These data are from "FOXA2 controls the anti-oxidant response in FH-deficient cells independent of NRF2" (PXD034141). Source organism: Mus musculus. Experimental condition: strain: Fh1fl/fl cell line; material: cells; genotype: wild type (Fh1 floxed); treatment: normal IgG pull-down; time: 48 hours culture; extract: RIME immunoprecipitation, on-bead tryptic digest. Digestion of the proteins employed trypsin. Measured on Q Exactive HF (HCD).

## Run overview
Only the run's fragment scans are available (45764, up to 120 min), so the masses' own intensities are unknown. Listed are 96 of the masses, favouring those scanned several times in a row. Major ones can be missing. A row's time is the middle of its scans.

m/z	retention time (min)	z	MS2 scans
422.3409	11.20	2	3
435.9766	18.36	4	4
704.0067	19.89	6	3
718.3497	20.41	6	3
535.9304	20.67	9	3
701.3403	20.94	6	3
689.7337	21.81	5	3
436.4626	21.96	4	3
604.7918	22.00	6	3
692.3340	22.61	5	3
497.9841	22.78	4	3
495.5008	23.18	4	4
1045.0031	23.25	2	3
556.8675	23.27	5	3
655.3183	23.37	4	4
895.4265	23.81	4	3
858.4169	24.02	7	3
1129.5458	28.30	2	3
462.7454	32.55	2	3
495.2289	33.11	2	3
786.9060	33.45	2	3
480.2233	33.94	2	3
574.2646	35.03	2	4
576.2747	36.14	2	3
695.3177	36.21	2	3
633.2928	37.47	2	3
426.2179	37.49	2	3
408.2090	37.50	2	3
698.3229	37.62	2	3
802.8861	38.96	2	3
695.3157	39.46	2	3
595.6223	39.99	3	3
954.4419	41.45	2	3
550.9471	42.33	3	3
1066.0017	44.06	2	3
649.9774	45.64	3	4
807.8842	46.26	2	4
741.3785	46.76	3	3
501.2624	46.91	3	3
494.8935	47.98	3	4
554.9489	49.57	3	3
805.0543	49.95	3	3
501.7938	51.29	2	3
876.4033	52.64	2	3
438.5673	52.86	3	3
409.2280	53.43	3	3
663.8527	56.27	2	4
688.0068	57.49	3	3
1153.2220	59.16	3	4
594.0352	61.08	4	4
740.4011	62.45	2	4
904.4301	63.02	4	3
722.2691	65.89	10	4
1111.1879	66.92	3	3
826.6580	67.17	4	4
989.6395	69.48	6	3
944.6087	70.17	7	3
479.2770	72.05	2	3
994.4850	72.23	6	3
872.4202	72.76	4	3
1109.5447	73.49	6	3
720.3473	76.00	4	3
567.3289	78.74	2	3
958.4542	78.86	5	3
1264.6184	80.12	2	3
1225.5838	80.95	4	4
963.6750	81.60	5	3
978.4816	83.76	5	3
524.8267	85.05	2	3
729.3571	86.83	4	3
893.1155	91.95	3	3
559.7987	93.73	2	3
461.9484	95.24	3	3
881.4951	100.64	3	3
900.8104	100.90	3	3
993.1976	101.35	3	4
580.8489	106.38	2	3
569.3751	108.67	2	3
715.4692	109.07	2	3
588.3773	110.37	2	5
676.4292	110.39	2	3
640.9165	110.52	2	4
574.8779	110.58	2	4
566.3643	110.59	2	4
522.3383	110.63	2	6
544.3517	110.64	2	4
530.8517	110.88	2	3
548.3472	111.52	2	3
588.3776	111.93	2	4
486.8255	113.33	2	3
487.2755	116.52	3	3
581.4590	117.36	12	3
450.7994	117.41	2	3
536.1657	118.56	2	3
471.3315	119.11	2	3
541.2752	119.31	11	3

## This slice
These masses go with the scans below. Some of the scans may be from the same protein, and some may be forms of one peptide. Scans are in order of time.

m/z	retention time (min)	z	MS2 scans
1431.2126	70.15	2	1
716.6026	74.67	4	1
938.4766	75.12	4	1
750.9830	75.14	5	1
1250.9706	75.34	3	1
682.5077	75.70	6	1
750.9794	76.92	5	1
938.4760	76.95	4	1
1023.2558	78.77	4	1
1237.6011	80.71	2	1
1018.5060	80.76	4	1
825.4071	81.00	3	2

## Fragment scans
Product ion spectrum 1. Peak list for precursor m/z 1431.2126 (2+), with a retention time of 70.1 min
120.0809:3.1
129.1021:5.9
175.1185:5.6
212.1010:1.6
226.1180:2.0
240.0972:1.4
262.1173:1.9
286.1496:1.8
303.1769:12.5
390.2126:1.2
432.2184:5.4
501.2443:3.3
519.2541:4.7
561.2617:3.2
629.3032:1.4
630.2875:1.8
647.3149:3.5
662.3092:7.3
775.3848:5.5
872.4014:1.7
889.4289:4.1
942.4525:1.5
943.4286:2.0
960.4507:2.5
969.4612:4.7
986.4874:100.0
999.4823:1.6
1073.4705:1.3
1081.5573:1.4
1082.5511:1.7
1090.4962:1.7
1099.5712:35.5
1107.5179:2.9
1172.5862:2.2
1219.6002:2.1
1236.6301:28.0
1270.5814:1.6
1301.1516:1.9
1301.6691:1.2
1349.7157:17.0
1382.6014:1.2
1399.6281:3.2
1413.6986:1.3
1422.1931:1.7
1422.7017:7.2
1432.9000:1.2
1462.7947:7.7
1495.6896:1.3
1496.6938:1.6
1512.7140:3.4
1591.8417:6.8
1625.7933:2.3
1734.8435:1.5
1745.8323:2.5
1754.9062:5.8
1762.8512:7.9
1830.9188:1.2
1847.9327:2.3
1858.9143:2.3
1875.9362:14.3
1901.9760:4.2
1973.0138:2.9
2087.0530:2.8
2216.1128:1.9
What it could be:
* FNKEQQNAFYEILHLPNLTEEQR [firm]
Protein: Immunoglobulin G-binding protein A (spa, P38507, Staphylococcus aureus), a common contaminant
Fragment assignments:
* 120.0809 = imm. F
* 175.1185 = y1
* 212.1010 = int(PN)
* 262.1173 = b2
* 286.1496 = y2-NH3
* 303.1769 = y2
* 390.2126 = b3
* 432.2184 = y3
* 501.2443 = b4-H2O
* 519.2541 = b4
* 561.2617 = y4
* 629.3032 = b5-H2O
* 630.2875 = b5-NH3
* 647.3149 = b5
* 662.3092 = y5
* 943.4286 = b8-NH3
* 960.4507 = b8
* 969.4612 = y8-NH3
* 986.4874 = y8
* 1081.5573 = y9-H2O
* 1082.5511 = y9-NH3
* 1090.4962 = b9-NH3
* 1099.5712 = y9
* 1107.5179 = b9
* 1219.6002 = y10-NH3
* 1236.6301 = y10
* 1270.5814 = b10
* 1349.7157 = y11
* 1382.6014 = b11-NH3
* 1399.6281 = b11
* 1422.7017 = precursor-NH3++
* 1462.7947 = y12
* 1495.6896 = b12-NH3
* 1496.6938 = b12-NH3 isotope
* 1512.7140 = b12
* 1591.8417 = y13
* 1625.7933 = b13
* 1745.8323 = b14-NH3
* 1754.9062 = y14
* 1762.8512 = b14
* 1847.9327 = a15
* 1858.9143 = b15-NH3
* 1875.9362 = b15
* 1901.9760 = y15

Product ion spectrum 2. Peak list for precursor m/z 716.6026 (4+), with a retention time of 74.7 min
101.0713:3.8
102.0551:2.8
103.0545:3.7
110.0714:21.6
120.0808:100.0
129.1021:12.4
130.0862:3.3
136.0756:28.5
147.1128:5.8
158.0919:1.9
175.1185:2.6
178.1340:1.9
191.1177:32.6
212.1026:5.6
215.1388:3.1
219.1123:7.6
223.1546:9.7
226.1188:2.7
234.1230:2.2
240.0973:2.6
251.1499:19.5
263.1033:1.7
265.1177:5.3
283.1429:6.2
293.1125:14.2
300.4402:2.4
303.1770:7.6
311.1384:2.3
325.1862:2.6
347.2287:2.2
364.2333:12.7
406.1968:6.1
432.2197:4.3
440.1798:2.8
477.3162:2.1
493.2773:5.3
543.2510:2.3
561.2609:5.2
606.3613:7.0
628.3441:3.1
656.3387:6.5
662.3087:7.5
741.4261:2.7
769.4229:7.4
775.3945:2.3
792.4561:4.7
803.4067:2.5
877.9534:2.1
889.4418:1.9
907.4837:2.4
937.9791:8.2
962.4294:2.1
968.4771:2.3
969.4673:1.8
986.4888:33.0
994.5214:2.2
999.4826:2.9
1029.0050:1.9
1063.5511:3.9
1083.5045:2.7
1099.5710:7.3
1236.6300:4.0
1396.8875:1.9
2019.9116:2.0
What it could be:
* FN(deam)KEQQN(deam)AFYEILHLPNLTEEQR [tentative]
* FN(deam)KEQQ(deam)NAFYEILHLPNLTEEQR [speculative]
* FN(deam)KEQ(deam)QNAFYEILHLPNLTEEQR [speculative]
* FN(deam)KEQQNAFYEILHLPNLTEEQR picked at isotope +1 [speculative]
Protein: Immunoglobulin G-binding protein A (spa, P38507, Staphylococcus aureus), a common contaminant
Fragment assignments (top candidate):
* 101.0713 = imm. Q
* 102.0551 = imm. E
* 110.0714 = imm. H
* 120.0808 = imm. F
* 136.0756 = imm. Y
* 158.0919 = y1-NH3
* 175.1185 = y1
* 191.1177 = int(AF-CO)
* 212.1026 = int(PN)
* 215.1388 = int(LT)
* 219.1123 = int(AF)
* 223.1546 = int(LH-CO)
* 251.1499 = int(LH)
* 263.1033 = b2
* 265.1177 = int(YE-CO)
* 283.1429 = int(FY-CO)
* 293.1125 = int(YE)
* 303.1770 = y2
* 311.1384 = int(FY)
* 325.1862 = int(LPN)
* 364.2333 = int(ILH)
* 406.1968 = int(YEI)
* 432.2197 = y3
* 440.1798 = int(FYE)
* 477.3162 = int(ILHL)
* 493.2773 = int(EILH)
* 543.2510 = y4-H2O
* 561.2609 = y4
* 662.3087 = y5
* 775.3945 = y6
* 877.9534 = y14++
* 889.4418 = y7
* 968.4771 = y8-H2O
* 969.4673 = y8-NH3
* 986.4888 = y8
* 1099.5710 = y9
* 1236.6300 = y10

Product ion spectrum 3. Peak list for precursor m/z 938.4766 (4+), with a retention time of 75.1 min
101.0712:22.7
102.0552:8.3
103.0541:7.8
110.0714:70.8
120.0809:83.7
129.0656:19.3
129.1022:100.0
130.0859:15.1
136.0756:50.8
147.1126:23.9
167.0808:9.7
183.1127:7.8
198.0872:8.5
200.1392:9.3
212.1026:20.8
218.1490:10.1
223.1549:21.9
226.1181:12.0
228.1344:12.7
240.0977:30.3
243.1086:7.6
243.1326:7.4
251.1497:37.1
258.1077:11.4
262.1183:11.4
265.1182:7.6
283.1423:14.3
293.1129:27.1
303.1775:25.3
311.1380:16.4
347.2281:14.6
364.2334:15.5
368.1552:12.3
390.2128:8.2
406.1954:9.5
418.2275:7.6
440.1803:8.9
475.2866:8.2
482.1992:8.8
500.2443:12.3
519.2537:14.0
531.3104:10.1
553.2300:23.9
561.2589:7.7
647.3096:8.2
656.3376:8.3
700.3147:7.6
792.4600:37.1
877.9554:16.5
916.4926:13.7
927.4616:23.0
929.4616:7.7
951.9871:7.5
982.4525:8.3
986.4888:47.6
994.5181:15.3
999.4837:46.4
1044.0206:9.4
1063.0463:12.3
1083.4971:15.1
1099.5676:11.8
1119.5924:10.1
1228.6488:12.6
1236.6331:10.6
What it could be:
* FNKEQQNAFYEILHLPNLTEEQRN(deam)GFIQSLK picked at isotope +1 [good]
Protein: Immunoglobulin G-binding protein A (spa, P38507, Staphylococcus aureus), a common contaminant
Fragment assignments:
* 101.0712 = imm. Q
* 102.0552 = imm. E
* 110.0714 = imm. H
* 120.0809 = imm. F
* 129.1022 = y1-H2O
* 130.0859 = y1-NH3
* 136.0756 = imm. Y
* 147.1126 = y1
* 262.1183 = b2
* 347.2281 = y3
* 364.2334 = int(ILH)
* 390.2128 = b3
* 406.1954 = int(YEI)
* 440.1803 = int(FYE)
* 475.2866 = y4
* 500.2443 = int(NKEQ)
* 519.2537 = b4
* 647.3096 = b5
* 700.3147 = b11++
* 792.4600 = y7
* 929.4616 = b15-H2O++
* 994.5181 = y17++
* 1044.0206 = b17++
* 1063.0463 = y18++
* 1119.5924 = y19++

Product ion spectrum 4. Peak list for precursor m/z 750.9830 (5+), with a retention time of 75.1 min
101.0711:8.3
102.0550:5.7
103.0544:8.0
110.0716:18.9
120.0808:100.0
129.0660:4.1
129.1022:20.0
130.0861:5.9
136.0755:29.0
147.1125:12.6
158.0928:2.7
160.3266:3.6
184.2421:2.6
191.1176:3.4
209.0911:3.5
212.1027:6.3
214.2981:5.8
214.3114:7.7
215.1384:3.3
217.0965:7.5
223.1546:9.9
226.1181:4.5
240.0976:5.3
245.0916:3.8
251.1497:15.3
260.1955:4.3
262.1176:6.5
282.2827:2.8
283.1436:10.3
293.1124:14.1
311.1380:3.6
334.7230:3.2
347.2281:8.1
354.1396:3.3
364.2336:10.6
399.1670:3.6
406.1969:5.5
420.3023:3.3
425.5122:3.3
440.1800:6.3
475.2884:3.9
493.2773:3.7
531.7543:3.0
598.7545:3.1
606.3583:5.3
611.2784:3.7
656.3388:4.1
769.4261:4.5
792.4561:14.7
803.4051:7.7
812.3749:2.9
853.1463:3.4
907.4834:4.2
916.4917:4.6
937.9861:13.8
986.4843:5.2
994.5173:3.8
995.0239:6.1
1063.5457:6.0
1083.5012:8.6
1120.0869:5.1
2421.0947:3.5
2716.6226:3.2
What it could be:
* FNKEQQNAFYEILHLPN(deam)LTEEQRN(deam)GFIQSLK [speculative]
* FNKEQQNAFYEILHLPNLTEEQRN(deam)GFIQSLK picked at isotope +1 [speculative]
* FNKEQQNAFYEILHLPNLTEEQ(deam)RN(deam)GFIQSLK [speculative]
Protein: Immunoglobulin G-binding protein A (spa, P38507, Staphylococcus aureus), a common contaminant, if the peptide is right
Fragment assignments (top candidate):
* 101.0711 = imm. Q
* 102.0550 = imm. E
* 110.0716 = imm. H
* 120.0808 = imm. F
* 129.1022 = y1-H2O
* 130.0861 = y1-NH3
* 136.0755 = imm. Y
* 147.1125 = y1
* 215.1384 = int(LT)
* 223.1546 = int(LH-CO)
* 245.0916 = b2-NH3
* 251.1497 = int(LH)
* 260.1955 = y2
* 262.1176 = b2
* 283.1436 = int(FY-CO)
* 293.1124 = int(YE)
* 311.1380 = int(FY)
* 347.2281 = y3
* 364.2336 = int(ILH)
* 406.1969 = int(YEI)
* 440.1800 = int(FYE)
* 475.2884 = y4
* 493.2773 = int(EILH)
* 792.4561 = y7
* 907.4834 = y8
* 995.0239 = y17++
* 1063.5457 = y18++
* 1120.0869 = y19++

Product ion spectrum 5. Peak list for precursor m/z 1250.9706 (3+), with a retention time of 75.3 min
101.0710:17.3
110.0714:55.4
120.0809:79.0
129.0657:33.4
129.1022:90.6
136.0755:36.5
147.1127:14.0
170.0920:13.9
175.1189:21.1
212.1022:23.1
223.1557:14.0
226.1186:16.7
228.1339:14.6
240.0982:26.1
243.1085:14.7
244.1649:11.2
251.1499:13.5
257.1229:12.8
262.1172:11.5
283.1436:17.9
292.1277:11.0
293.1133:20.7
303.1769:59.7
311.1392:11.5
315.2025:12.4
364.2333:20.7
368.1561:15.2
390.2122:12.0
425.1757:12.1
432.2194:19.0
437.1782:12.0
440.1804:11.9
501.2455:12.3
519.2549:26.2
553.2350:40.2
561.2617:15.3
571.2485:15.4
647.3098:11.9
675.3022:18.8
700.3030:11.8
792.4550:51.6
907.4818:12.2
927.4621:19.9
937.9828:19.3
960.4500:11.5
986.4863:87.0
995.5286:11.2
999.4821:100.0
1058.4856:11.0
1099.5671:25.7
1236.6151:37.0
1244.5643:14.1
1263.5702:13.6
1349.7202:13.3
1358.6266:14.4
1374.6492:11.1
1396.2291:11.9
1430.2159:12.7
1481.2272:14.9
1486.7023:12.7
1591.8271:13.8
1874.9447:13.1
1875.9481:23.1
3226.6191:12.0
What it could be:
* FNKEQQNAFYEILHLPNLTEEQRN(deam)GFIQSLK picked at isotope +1 [good]
Protein: Immunoglobulin G-binding protein A (spa, P38507, Staphylococcus aureus), a common contaminant
Fragment assignments:
* 101.0710 = imm. Q
* 110.0714 = imm. H
* 120.0809 = imm. F
* 129.1022 = y1-H2O
* 136.0755 = imm. Y
* 147.1127 = y1
* 262.1172 = b2
* 364.2333 = int(ILH)
* 390.2122 = b3
* 440.1804 = int(FYE)
* 501.2455 = b4-H2O
* 519.2549 = b4
* 647.3098 = b5
* 792.4550 = y7
* 907.4818 = y8
* 937.9828 = y16++
* 960.4500 = b8
* 1874.9447 = y16
* 1875.9481 = b15

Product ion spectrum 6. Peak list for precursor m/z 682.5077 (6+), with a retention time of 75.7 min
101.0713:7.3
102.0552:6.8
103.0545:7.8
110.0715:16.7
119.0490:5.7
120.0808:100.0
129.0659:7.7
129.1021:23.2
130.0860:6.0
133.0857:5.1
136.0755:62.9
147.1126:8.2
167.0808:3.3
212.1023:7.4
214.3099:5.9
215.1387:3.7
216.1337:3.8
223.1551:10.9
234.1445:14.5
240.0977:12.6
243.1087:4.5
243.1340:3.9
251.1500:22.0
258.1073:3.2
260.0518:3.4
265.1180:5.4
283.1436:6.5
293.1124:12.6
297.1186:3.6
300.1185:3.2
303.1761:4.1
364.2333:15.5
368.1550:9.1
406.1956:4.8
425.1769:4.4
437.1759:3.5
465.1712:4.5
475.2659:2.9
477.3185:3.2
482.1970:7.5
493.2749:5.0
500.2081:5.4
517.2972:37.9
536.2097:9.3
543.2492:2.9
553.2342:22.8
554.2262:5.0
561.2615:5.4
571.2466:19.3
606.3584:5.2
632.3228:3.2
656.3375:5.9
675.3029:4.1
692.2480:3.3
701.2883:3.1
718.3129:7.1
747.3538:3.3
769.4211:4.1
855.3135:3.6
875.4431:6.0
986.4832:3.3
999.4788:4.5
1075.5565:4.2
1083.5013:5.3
What it could be:
* EQQNAFYEILHLPN(deam)LTEEQRN(deam)GFIQSLKDDPSVSK [speculative]
* EQQNAFYEILHLPN(deam)LTEEQRNGFIQSLKDDPSVSK picked at isotope +1 [speculative]
* EQQNAFYEILHLPNLTEEQRN(deam)GFIQ(deam)SLKDDPSVSK [speculative]
* EQQNAFYEILHLPNLTEEQ(deam)RN(deam)GFIQSLKDDPSVSK [speculative]
Protein: Immunoglobulin G-binding protein A (spa, P38507, Staphylococcus aureus), a common contaminant, if the peptide is right
Fragment assignments (top candidate):
* 101.0713 = imm. Q
* 102.0552 = a1
* 110.0715 = imm. H
* 120.0808 = imm. F
* 129.1021 = y1-H2O
* 130.0860 = y1-NH3
* 136.0755 = imm. Y
* 147.1126 = y1
* 215.1387 = int(LT)
* 216.1337 = y2-H2O
* 223.1551 = int(LH-CO)
* 234.1445 = y2
* 240.0977 = b2-H2O
* 243.1087 = int(QN)
* 243.1340 = int(EI)
* 251.1500 = int(LH)
* 258.1073 = b2
* 265.1180 = int(YE-CO)
* 293.1124 = int(YE)
* 300.1185 = int(DPS)
* 364.2333 = int(ILH)
* 368.1550 = b3-H2O
* 406.1956 = int(YEI)
* 477.3185 = int(ILHL)
* 482.1970 = b4-H2O
* 493.2749 = int(EILH)
* 500.2081 = b4
* 517.2972 = y5
* 543.2492 = a5
* 553.2342 = b5-H2O
* 554.2262 = b5-NH3
* 571.2466 = b5
* 632.3228 = y6
* 701.2883 = b6-NH3
* 718.3129 = b6
* 747.3538 = y7
* 875.4431 = y8
* 1075.5565 = y10

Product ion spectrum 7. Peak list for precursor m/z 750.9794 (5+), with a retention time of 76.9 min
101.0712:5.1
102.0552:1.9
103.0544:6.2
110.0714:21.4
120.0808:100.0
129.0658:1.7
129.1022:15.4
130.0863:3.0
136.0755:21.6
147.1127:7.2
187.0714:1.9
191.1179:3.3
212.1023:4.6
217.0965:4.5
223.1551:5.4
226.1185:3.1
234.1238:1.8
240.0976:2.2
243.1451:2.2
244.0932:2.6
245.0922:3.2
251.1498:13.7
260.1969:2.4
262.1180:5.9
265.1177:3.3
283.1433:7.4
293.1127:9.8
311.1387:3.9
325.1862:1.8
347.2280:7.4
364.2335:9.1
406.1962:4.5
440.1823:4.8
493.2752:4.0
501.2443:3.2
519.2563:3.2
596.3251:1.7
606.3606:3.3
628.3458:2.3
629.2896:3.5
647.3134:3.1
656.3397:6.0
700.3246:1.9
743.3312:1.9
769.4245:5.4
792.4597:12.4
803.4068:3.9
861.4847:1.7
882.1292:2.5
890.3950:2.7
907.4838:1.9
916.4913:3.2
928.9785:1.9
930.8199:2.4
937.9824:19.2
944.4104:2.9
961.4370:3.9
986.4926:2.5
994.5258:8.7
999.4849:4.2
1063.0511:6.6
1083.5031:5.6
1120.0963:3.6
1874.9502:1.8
Compared with scan 1, this peptide measures about 889.45 Da heavier. Shared peaks include scan 1's b2, b4 and b5.
What it could be:
* FNKEQQN(deam)AFYEILHLPNLTEEQRN(deam)GFIQSLK [tentative]
* FNKEQQ(deam)NAFYEILHLPNLTEEQRN(deam)GFIQSLK [speculative]
These differ only in where the modification sits.
Protein: Immunoglobulin G-binding protein A (spa, P38507, Staphylococcus aureus), a common contaminant
Fragment assignments (top candidate):
* 101.0712 = imm. Q
* 102.0552 = imm. E
* 110.0714 = imm. H
* 120.0808 = imm. F
* 129.1022 = y1-H2O
* 130.0863 = y1-NH3
* 136.0755 = imm. Y
* 147.1127 = y1
* 187.0714 = int(N(deam)A)
* 212.1023 = int(PN)
* 223.1551 = int(LH-CO)
* 234.1238 = a2
* 243.1451 = int(NK)
* 244.0932 = int(QN(deam))
* 245.0922 = b2-NH3
* 251.1498 = int(LH)
* 260.1969 = y2
* 262.1180 = b2
* 265.1177 = int(YE-CO)
* 283.1433 = int(FY-CO)
* 293.1127 = int(YE)
* 311.1387 = int(FY)
* 325.1862 = int(LPN)
* 347.2280 = y3
* 364.2335 = int(ILH)
* 406.1962 = int(YEI)
* 440.1823 = int(FYE)
* 493.2752 = int(EILH)
* 501.2443 = b4-H2O
* 519.2563 = b4
* 596.3251 = y10++
* 647.3134 = b5
* 792.4597 = y7
* 890.3950 = b7
* 907.4838 = y8
* 928.9785 = y16-H2O++
* 930.8199 = y23+++
* 937.9824 = y16++
* 944.4104 = b8-NH3
* 961.4370 = b8
* 994.5258 = y17++
* 1063.0511 = y18++
* 1874.9502 = y16

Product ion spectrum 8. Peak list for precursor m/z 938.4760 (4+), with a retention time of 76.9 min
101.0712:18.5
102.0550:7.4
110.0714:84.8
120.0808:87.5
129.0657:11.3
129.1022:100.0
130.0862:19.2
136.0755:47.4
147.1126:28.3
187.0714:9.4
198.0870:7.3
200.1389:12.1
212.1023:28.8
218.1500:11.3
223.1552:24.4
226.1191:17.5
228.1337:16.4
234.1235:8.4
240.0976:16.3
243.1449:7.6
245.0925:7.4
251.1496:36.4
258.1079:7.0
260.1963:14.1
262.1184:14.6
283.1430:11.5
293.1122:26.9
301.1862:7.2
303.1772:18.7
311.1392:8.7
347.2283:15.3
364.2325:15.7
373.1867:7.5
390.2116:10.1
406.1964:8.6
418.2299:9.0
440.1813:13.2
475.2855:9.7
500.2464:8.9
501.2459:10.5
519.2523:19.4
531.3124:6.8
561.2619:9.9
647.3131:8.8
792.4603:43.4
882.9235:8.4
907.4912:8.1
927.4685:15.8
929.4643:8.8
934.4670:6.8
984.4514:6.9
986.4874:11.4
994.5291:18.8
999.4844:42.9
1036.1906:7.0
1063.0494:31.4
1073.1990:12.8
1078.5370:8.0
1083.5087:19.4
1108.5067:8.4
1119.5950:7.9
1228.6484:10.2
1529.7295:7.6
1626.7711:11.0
Relative to scan 1, the neutral mass is about 889.46 Da heavier. Shared peaks include scan 1's b2, b3, b4 and b5.
What it could be:
* FNKEQQN(deam)AFYEILHLPNLTEEQRN(deam)GFIQSLK [tentative]
* FNKEQQ(deam)NAFYEILHLPNLTEEQRN(deam)GFIQSLK [speculative]
These differ only in where the modification sits.
Protein: Immunoglobulin G-binding protein A (spa, P38507, Staphylococcus aureus), a common contaminant, if the peptide is right
Fragment assignments (top candidate):
* 101.0712 = imm. Q
* 102.0550 = imm. E
* 110.0714 = imm. H
* 120.0808 = imm. F
* 129.1022 = y1-H2O
* 130.0862 = y1-NH3
* 136.0755 = imm. Y
* 147.1126 = y1
* 187.0714 = int(N(deam)A)
* 200.1389 = int(NL-CO)
* 212.1023 = int(PN)
* 223.1552 = int(LH-CO)
* 228.1337 = int(NL)
* 234.1235 = a2
* 240.0976 = int(EQ-H2O)
* 243.1449 = int(NK)
* 245.0925 = b2-NH3
* 251.1496 = int(LH)
* 258.1079 = int(EQ)
* 260.1963 = y2
* 262.1184 = b2
* 283.1430 = int(FY-CO)
* 293.1122 = int(YE)
* 311.1392 = int(FY)
* 347.2283 = y3
* 364.2325 = int(ILH)
* 373.1867 = b3-NH3
* 390.2116 = b3
* 406.1964 = int(YEI)
* 440.1813 = int(FYE)
* 475.2855 = y4
* 500.2464 = int(NKEQ)
* 501.2459 = b4-H2O
* 519.2523 = b4
* 647.3131 = b5
* 792.4603 = y7
* 907.4912 = y8
* 929.4643 = y16-NH3++
* 994.5291 = y17++
* 1063.0494 = y18++
* 1108.5067 = b9
* 1119.5950 = y19++
* 1626.7711 = b13

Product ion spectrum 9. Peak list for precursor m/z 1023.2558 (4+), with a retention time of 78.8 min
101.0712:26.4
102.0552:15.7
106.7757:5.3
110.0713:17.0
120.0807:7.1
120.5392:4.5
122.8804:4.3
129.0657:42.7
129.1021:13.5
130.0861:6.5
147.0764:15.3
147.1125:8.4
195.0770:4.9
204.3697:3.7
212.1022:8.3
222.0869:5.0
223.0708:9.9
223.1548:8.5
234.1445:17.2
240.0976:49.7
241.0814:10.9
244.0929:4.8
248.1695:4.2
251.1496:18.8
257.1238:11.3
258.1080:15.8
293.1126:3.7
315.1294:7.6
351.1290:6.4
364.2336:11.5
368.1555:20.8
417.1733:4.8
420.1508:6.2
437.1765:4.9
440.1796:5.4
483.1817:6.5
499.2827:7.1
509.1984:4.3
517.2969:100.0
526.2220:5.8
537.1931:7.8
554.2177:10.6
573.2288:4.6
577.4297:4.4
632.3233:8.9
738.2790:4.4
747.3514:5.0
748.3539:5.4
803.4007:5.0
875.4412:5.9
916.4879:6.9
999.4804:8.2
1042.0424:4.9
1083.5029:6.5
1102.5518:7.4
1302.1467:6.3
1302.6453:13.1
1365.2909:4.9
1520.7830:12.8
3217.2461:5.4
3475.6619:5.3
What it could be:
* EQQN(deam)AFYEILHLPNLTEEQRN(deam)GFIQSLKDDPSVSK [speculative]
* EQQNAFYEILHLPN(deam)LTEEQRN(deam)GFIQSLKDDPSVSK [speculative]
* EQQNAFYEILHLPNLTEEQ(deam)RN(deam)GFIQSLKDDPSVSK [speculative]
* EQQN(deam)AFYEILHLPN(deam)LTEEQRNGFIQSLKDDPSVSK [speculative]
These differ only in where the modification sits.
Protein: Immunoglobulin G-binding protein A (spa, P38507, Staphylococcus aureus), a common contaminant, if the peptide is right
Fragment assignments (top candidate):
* 101.0712 = imm. Q
* 102.0552 = a1
* 110.0713 = imm. H
* 120.0807 = imm. F
* 129.1021 = y1-H2O
* 130.0861 = y1-NH3
* 147.1125 = y1
* 212.1022 = int(PN)
* 223.1548 = int(LH-CO)
* 234.1445 = y2
* 240.0976 = b2-H2O
* 241.0814 = b2-NH3
* 244.0929 = int(QN(deam))
* 251.1496 = int(LH)
* 257.1238 = int(QQ)
* 258.1080 = b2
* 293.1126 = int(YE)
* 315.1294 = int(QN(deam)A)
* 364.2336 = int(ILH)
* 368.1555 = b3-H2O
* 440.1796 = int(FYE)
* 483.1817 = b4-H2O
* 499.2827 = y5-H2O
* 517.2969 = y5
* 554.2177 = b5-H2O
* 632.3233 = y6
* 747.3514 = y7
* 875.4412 = y8
* 1302.1467 = y23++
* 1302.6453 = y23++ isotope
* 1520.7830 = y14

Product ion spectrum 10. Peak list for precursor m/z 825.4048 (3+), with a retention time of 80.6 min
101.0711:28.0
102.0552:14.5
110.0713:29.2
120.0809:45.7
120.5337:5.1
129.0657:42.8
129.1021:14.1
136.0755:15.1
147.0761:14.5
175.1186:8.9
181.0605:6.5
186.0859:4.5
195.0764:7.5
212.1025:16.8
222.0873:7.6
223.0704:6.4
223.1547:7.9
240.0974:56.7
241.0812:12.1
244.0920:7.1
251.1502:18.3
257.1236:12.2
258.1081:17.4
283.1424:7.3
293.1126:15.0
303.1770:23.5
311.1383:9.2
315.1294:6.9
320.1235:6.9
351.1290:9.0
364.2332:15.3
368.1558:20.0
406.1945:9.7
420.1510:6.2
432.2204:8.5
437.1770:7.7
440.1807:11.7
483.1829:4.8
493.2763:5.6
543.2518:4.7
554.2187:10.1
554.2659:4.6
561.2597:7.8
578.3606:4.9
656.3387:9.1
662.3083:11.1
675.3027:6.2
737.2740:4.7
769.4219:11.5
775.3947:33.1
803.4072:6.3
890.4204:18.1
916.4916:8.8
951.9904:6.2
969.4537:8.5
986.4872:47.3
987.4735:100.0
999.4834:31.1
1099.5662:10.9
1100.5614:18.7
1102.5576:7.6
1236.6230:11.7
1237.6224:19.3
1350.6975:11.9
What it could be:
* EQQNAFYEILHLPN(deam)LTEEQR picked at isotope +1 [fair]
* EQQN(deam)AFYEILHLPN(deam)LTEEQR [speculative]
Protein: Immunoglobulin G-binding protein A (spa, P38507, Staphylococcus aureus), a common contaminant
Fragment assignments (top candidate):
* 101.0711 = imm. Q
* 102.0552 = a1
* 110.0713 = imm. H
* 120.0809 = imm. F
* 136.0755 = imm. Y
* 175.1186 = y1
* 186.0859 = int(NA)
* 223.1547 = int(LH-CO)
* 240.0974 = b2-H2O
* 241.0812 = b2-NH3
* 251.1502 = int(LH)
* 257.1236 = int(QQ)
* 258.1081 = b2
* 283.1424 = int(FY-CO)
* 293.1126 = int(YE)
* 303.1770 = y2
* 311.1383 = int(FY)
* 364.2332 = int(ILH)
* 368.1558 = b3-H2O
* 406.1945 = int(YEI)
* 432.2204 = y3
* 440.1807 = int(FYE)
* 483.1829 = b4-NH3
* 493.2763 = int(EILH)
* 543.2518 = y4-H2O
* 554.2187 = b5-NH3
* 561.2597 = y4
* 662.3083 = y5
* 775.3947 = y6
* 890.4204 = y7
* 951.9904 = y15++
* 969.4537 = y8-H2O
* 987.4735 = y8
* 1100.5614 = y9
* 1237.6224 = y10
* 1350.6975 = y11

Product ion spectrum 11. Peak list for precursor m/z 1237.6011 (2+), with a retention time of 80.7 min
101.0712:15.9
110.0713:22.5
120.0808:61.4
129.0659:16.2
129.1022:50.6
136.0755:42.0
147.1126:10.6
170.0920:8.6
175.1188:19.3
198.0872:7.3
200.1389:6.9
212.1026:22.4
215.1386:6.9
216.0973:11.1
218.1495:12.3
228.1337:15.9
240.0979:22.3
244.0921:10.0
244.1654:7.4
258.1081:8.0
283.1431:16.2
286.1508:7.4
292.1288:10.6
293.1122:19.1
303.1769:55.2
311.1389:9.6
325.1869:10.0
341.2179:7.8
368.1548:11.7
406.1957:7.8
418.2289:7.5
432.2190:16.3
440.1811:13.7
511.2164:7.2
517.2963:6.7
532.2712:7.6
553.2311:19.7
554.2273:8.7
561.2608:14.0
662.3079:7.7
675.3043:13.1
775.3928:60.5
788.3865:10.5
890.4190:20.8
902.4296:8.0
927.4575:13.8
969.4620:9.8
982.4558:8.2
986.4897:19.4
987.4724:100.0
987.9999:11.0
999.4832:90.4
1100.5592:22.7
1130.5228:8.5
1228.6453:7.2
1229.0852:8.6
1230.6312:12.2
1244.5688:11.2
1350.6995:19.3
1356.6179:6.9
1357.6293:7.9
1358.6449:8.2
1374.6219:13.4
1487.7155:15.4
What it could be: no reliable match

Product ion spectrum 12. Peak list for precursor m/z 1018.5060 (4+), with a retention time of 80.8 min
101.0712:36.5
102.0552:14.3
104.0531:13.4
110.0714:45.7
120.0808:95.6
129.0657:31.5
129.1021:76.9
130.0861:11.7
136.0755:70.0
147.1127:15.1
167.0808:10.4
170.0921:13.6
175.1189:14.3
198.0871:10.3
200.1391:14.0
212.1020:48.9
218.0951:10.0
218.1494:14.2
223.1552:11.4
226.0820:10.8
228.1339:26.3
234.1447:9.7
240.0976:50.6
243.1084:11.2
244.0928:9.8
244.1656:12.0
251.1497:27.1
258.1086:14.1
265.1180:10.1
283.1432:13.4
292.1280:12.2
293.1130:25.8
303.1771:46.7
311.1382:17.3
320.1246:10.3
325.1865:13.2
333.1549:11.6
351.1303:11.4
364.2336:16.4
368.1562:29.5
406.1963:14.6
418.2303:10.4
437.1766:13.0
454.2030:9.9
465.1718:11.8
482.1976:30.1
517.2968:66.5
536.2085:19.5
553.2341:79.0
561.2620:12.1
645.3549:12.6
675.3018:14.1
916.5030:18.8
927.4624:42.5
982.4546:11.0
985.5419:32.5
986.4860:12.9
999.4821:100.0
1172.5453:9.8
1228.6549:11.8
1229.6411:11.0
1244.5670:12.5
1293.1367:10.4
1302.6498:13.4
What it could be: no reliable match

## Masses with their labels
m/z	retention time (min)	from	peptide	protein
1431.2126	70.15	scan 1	FNKEQQNAFYEILHLPNLTEEQR	spa of Staphylococcus aureus, a contaminant
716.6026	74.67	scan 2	FN(deam)KEQQN(deam)AFYEILHLPNLTEEQR (modification uncertain)	spa of Staphylococcus aureus, a contaminant
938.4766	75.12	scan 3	FNKEQQNAFYEILHLPNLTEEQRN(deam)GFIQSLK picked at isotope +1	spa of Staphylococcus aureus, a contaminant
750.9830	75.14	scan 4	FNKEQQNAFYEILHLPN(deam)LTEEQRN(deam)GFIQSLK (only a guess)	spa of Staphylococcus aureus, a contaminant, if the peptide is right
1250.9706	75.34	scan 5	FNKEQQNAFYEILHLPNLTEEQRN(deam)GFIQSLK picked at isotope +1	spa of Staphylococcus aureus, a contaminant
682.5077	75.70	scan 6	EQQNAFYEILHLPN(deam)LTEEQRN(deam)GFIQSLKDDPSVSK (only a guess)	spa of Staphylococcus aureus, a contaminant, if the peptide is right
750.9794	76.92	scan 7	FNKEQQN(deam)AFYEILHLPNLTEEQRN(deam)GFIQSLK (site uncertain)	spa of Staphylococcus aureus, a contaminant
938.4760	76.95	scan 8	FNKEQQN(deam)AFYEILHLPNLTEEQRN(deam)GFIQSLK (uncertain)	spa of Staphylococcus aureus, a contaminant, if the peptide is right
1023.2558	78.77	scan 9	EQQN(deam)AFYEILHLPNLTEEQRN(deam)GFIQSLKDDPSVSK (only a guess)	spa of Staphylococcus aureus, a contaminant, if the peptide is right
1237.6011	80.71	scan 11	unknown	-
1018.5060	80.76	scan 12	unknown	-
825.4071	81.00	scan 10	EQQNAFYEILHLPN(deam)LTEEQR picked at isotope +1 (modification uncertain)	spa of Staphylococcus aureus, a contaminant

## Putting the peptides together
- Scans 1, 2, 3, 5, 7 and 10: 3 peptides of Immunoglobulin G-binding protein A (spa, P38507, Staphylococcus aureus), a common contaminant. These scans cover residues 274-304 of its 508 residues. Scans 4, 6, 8 and 9 may belong here too.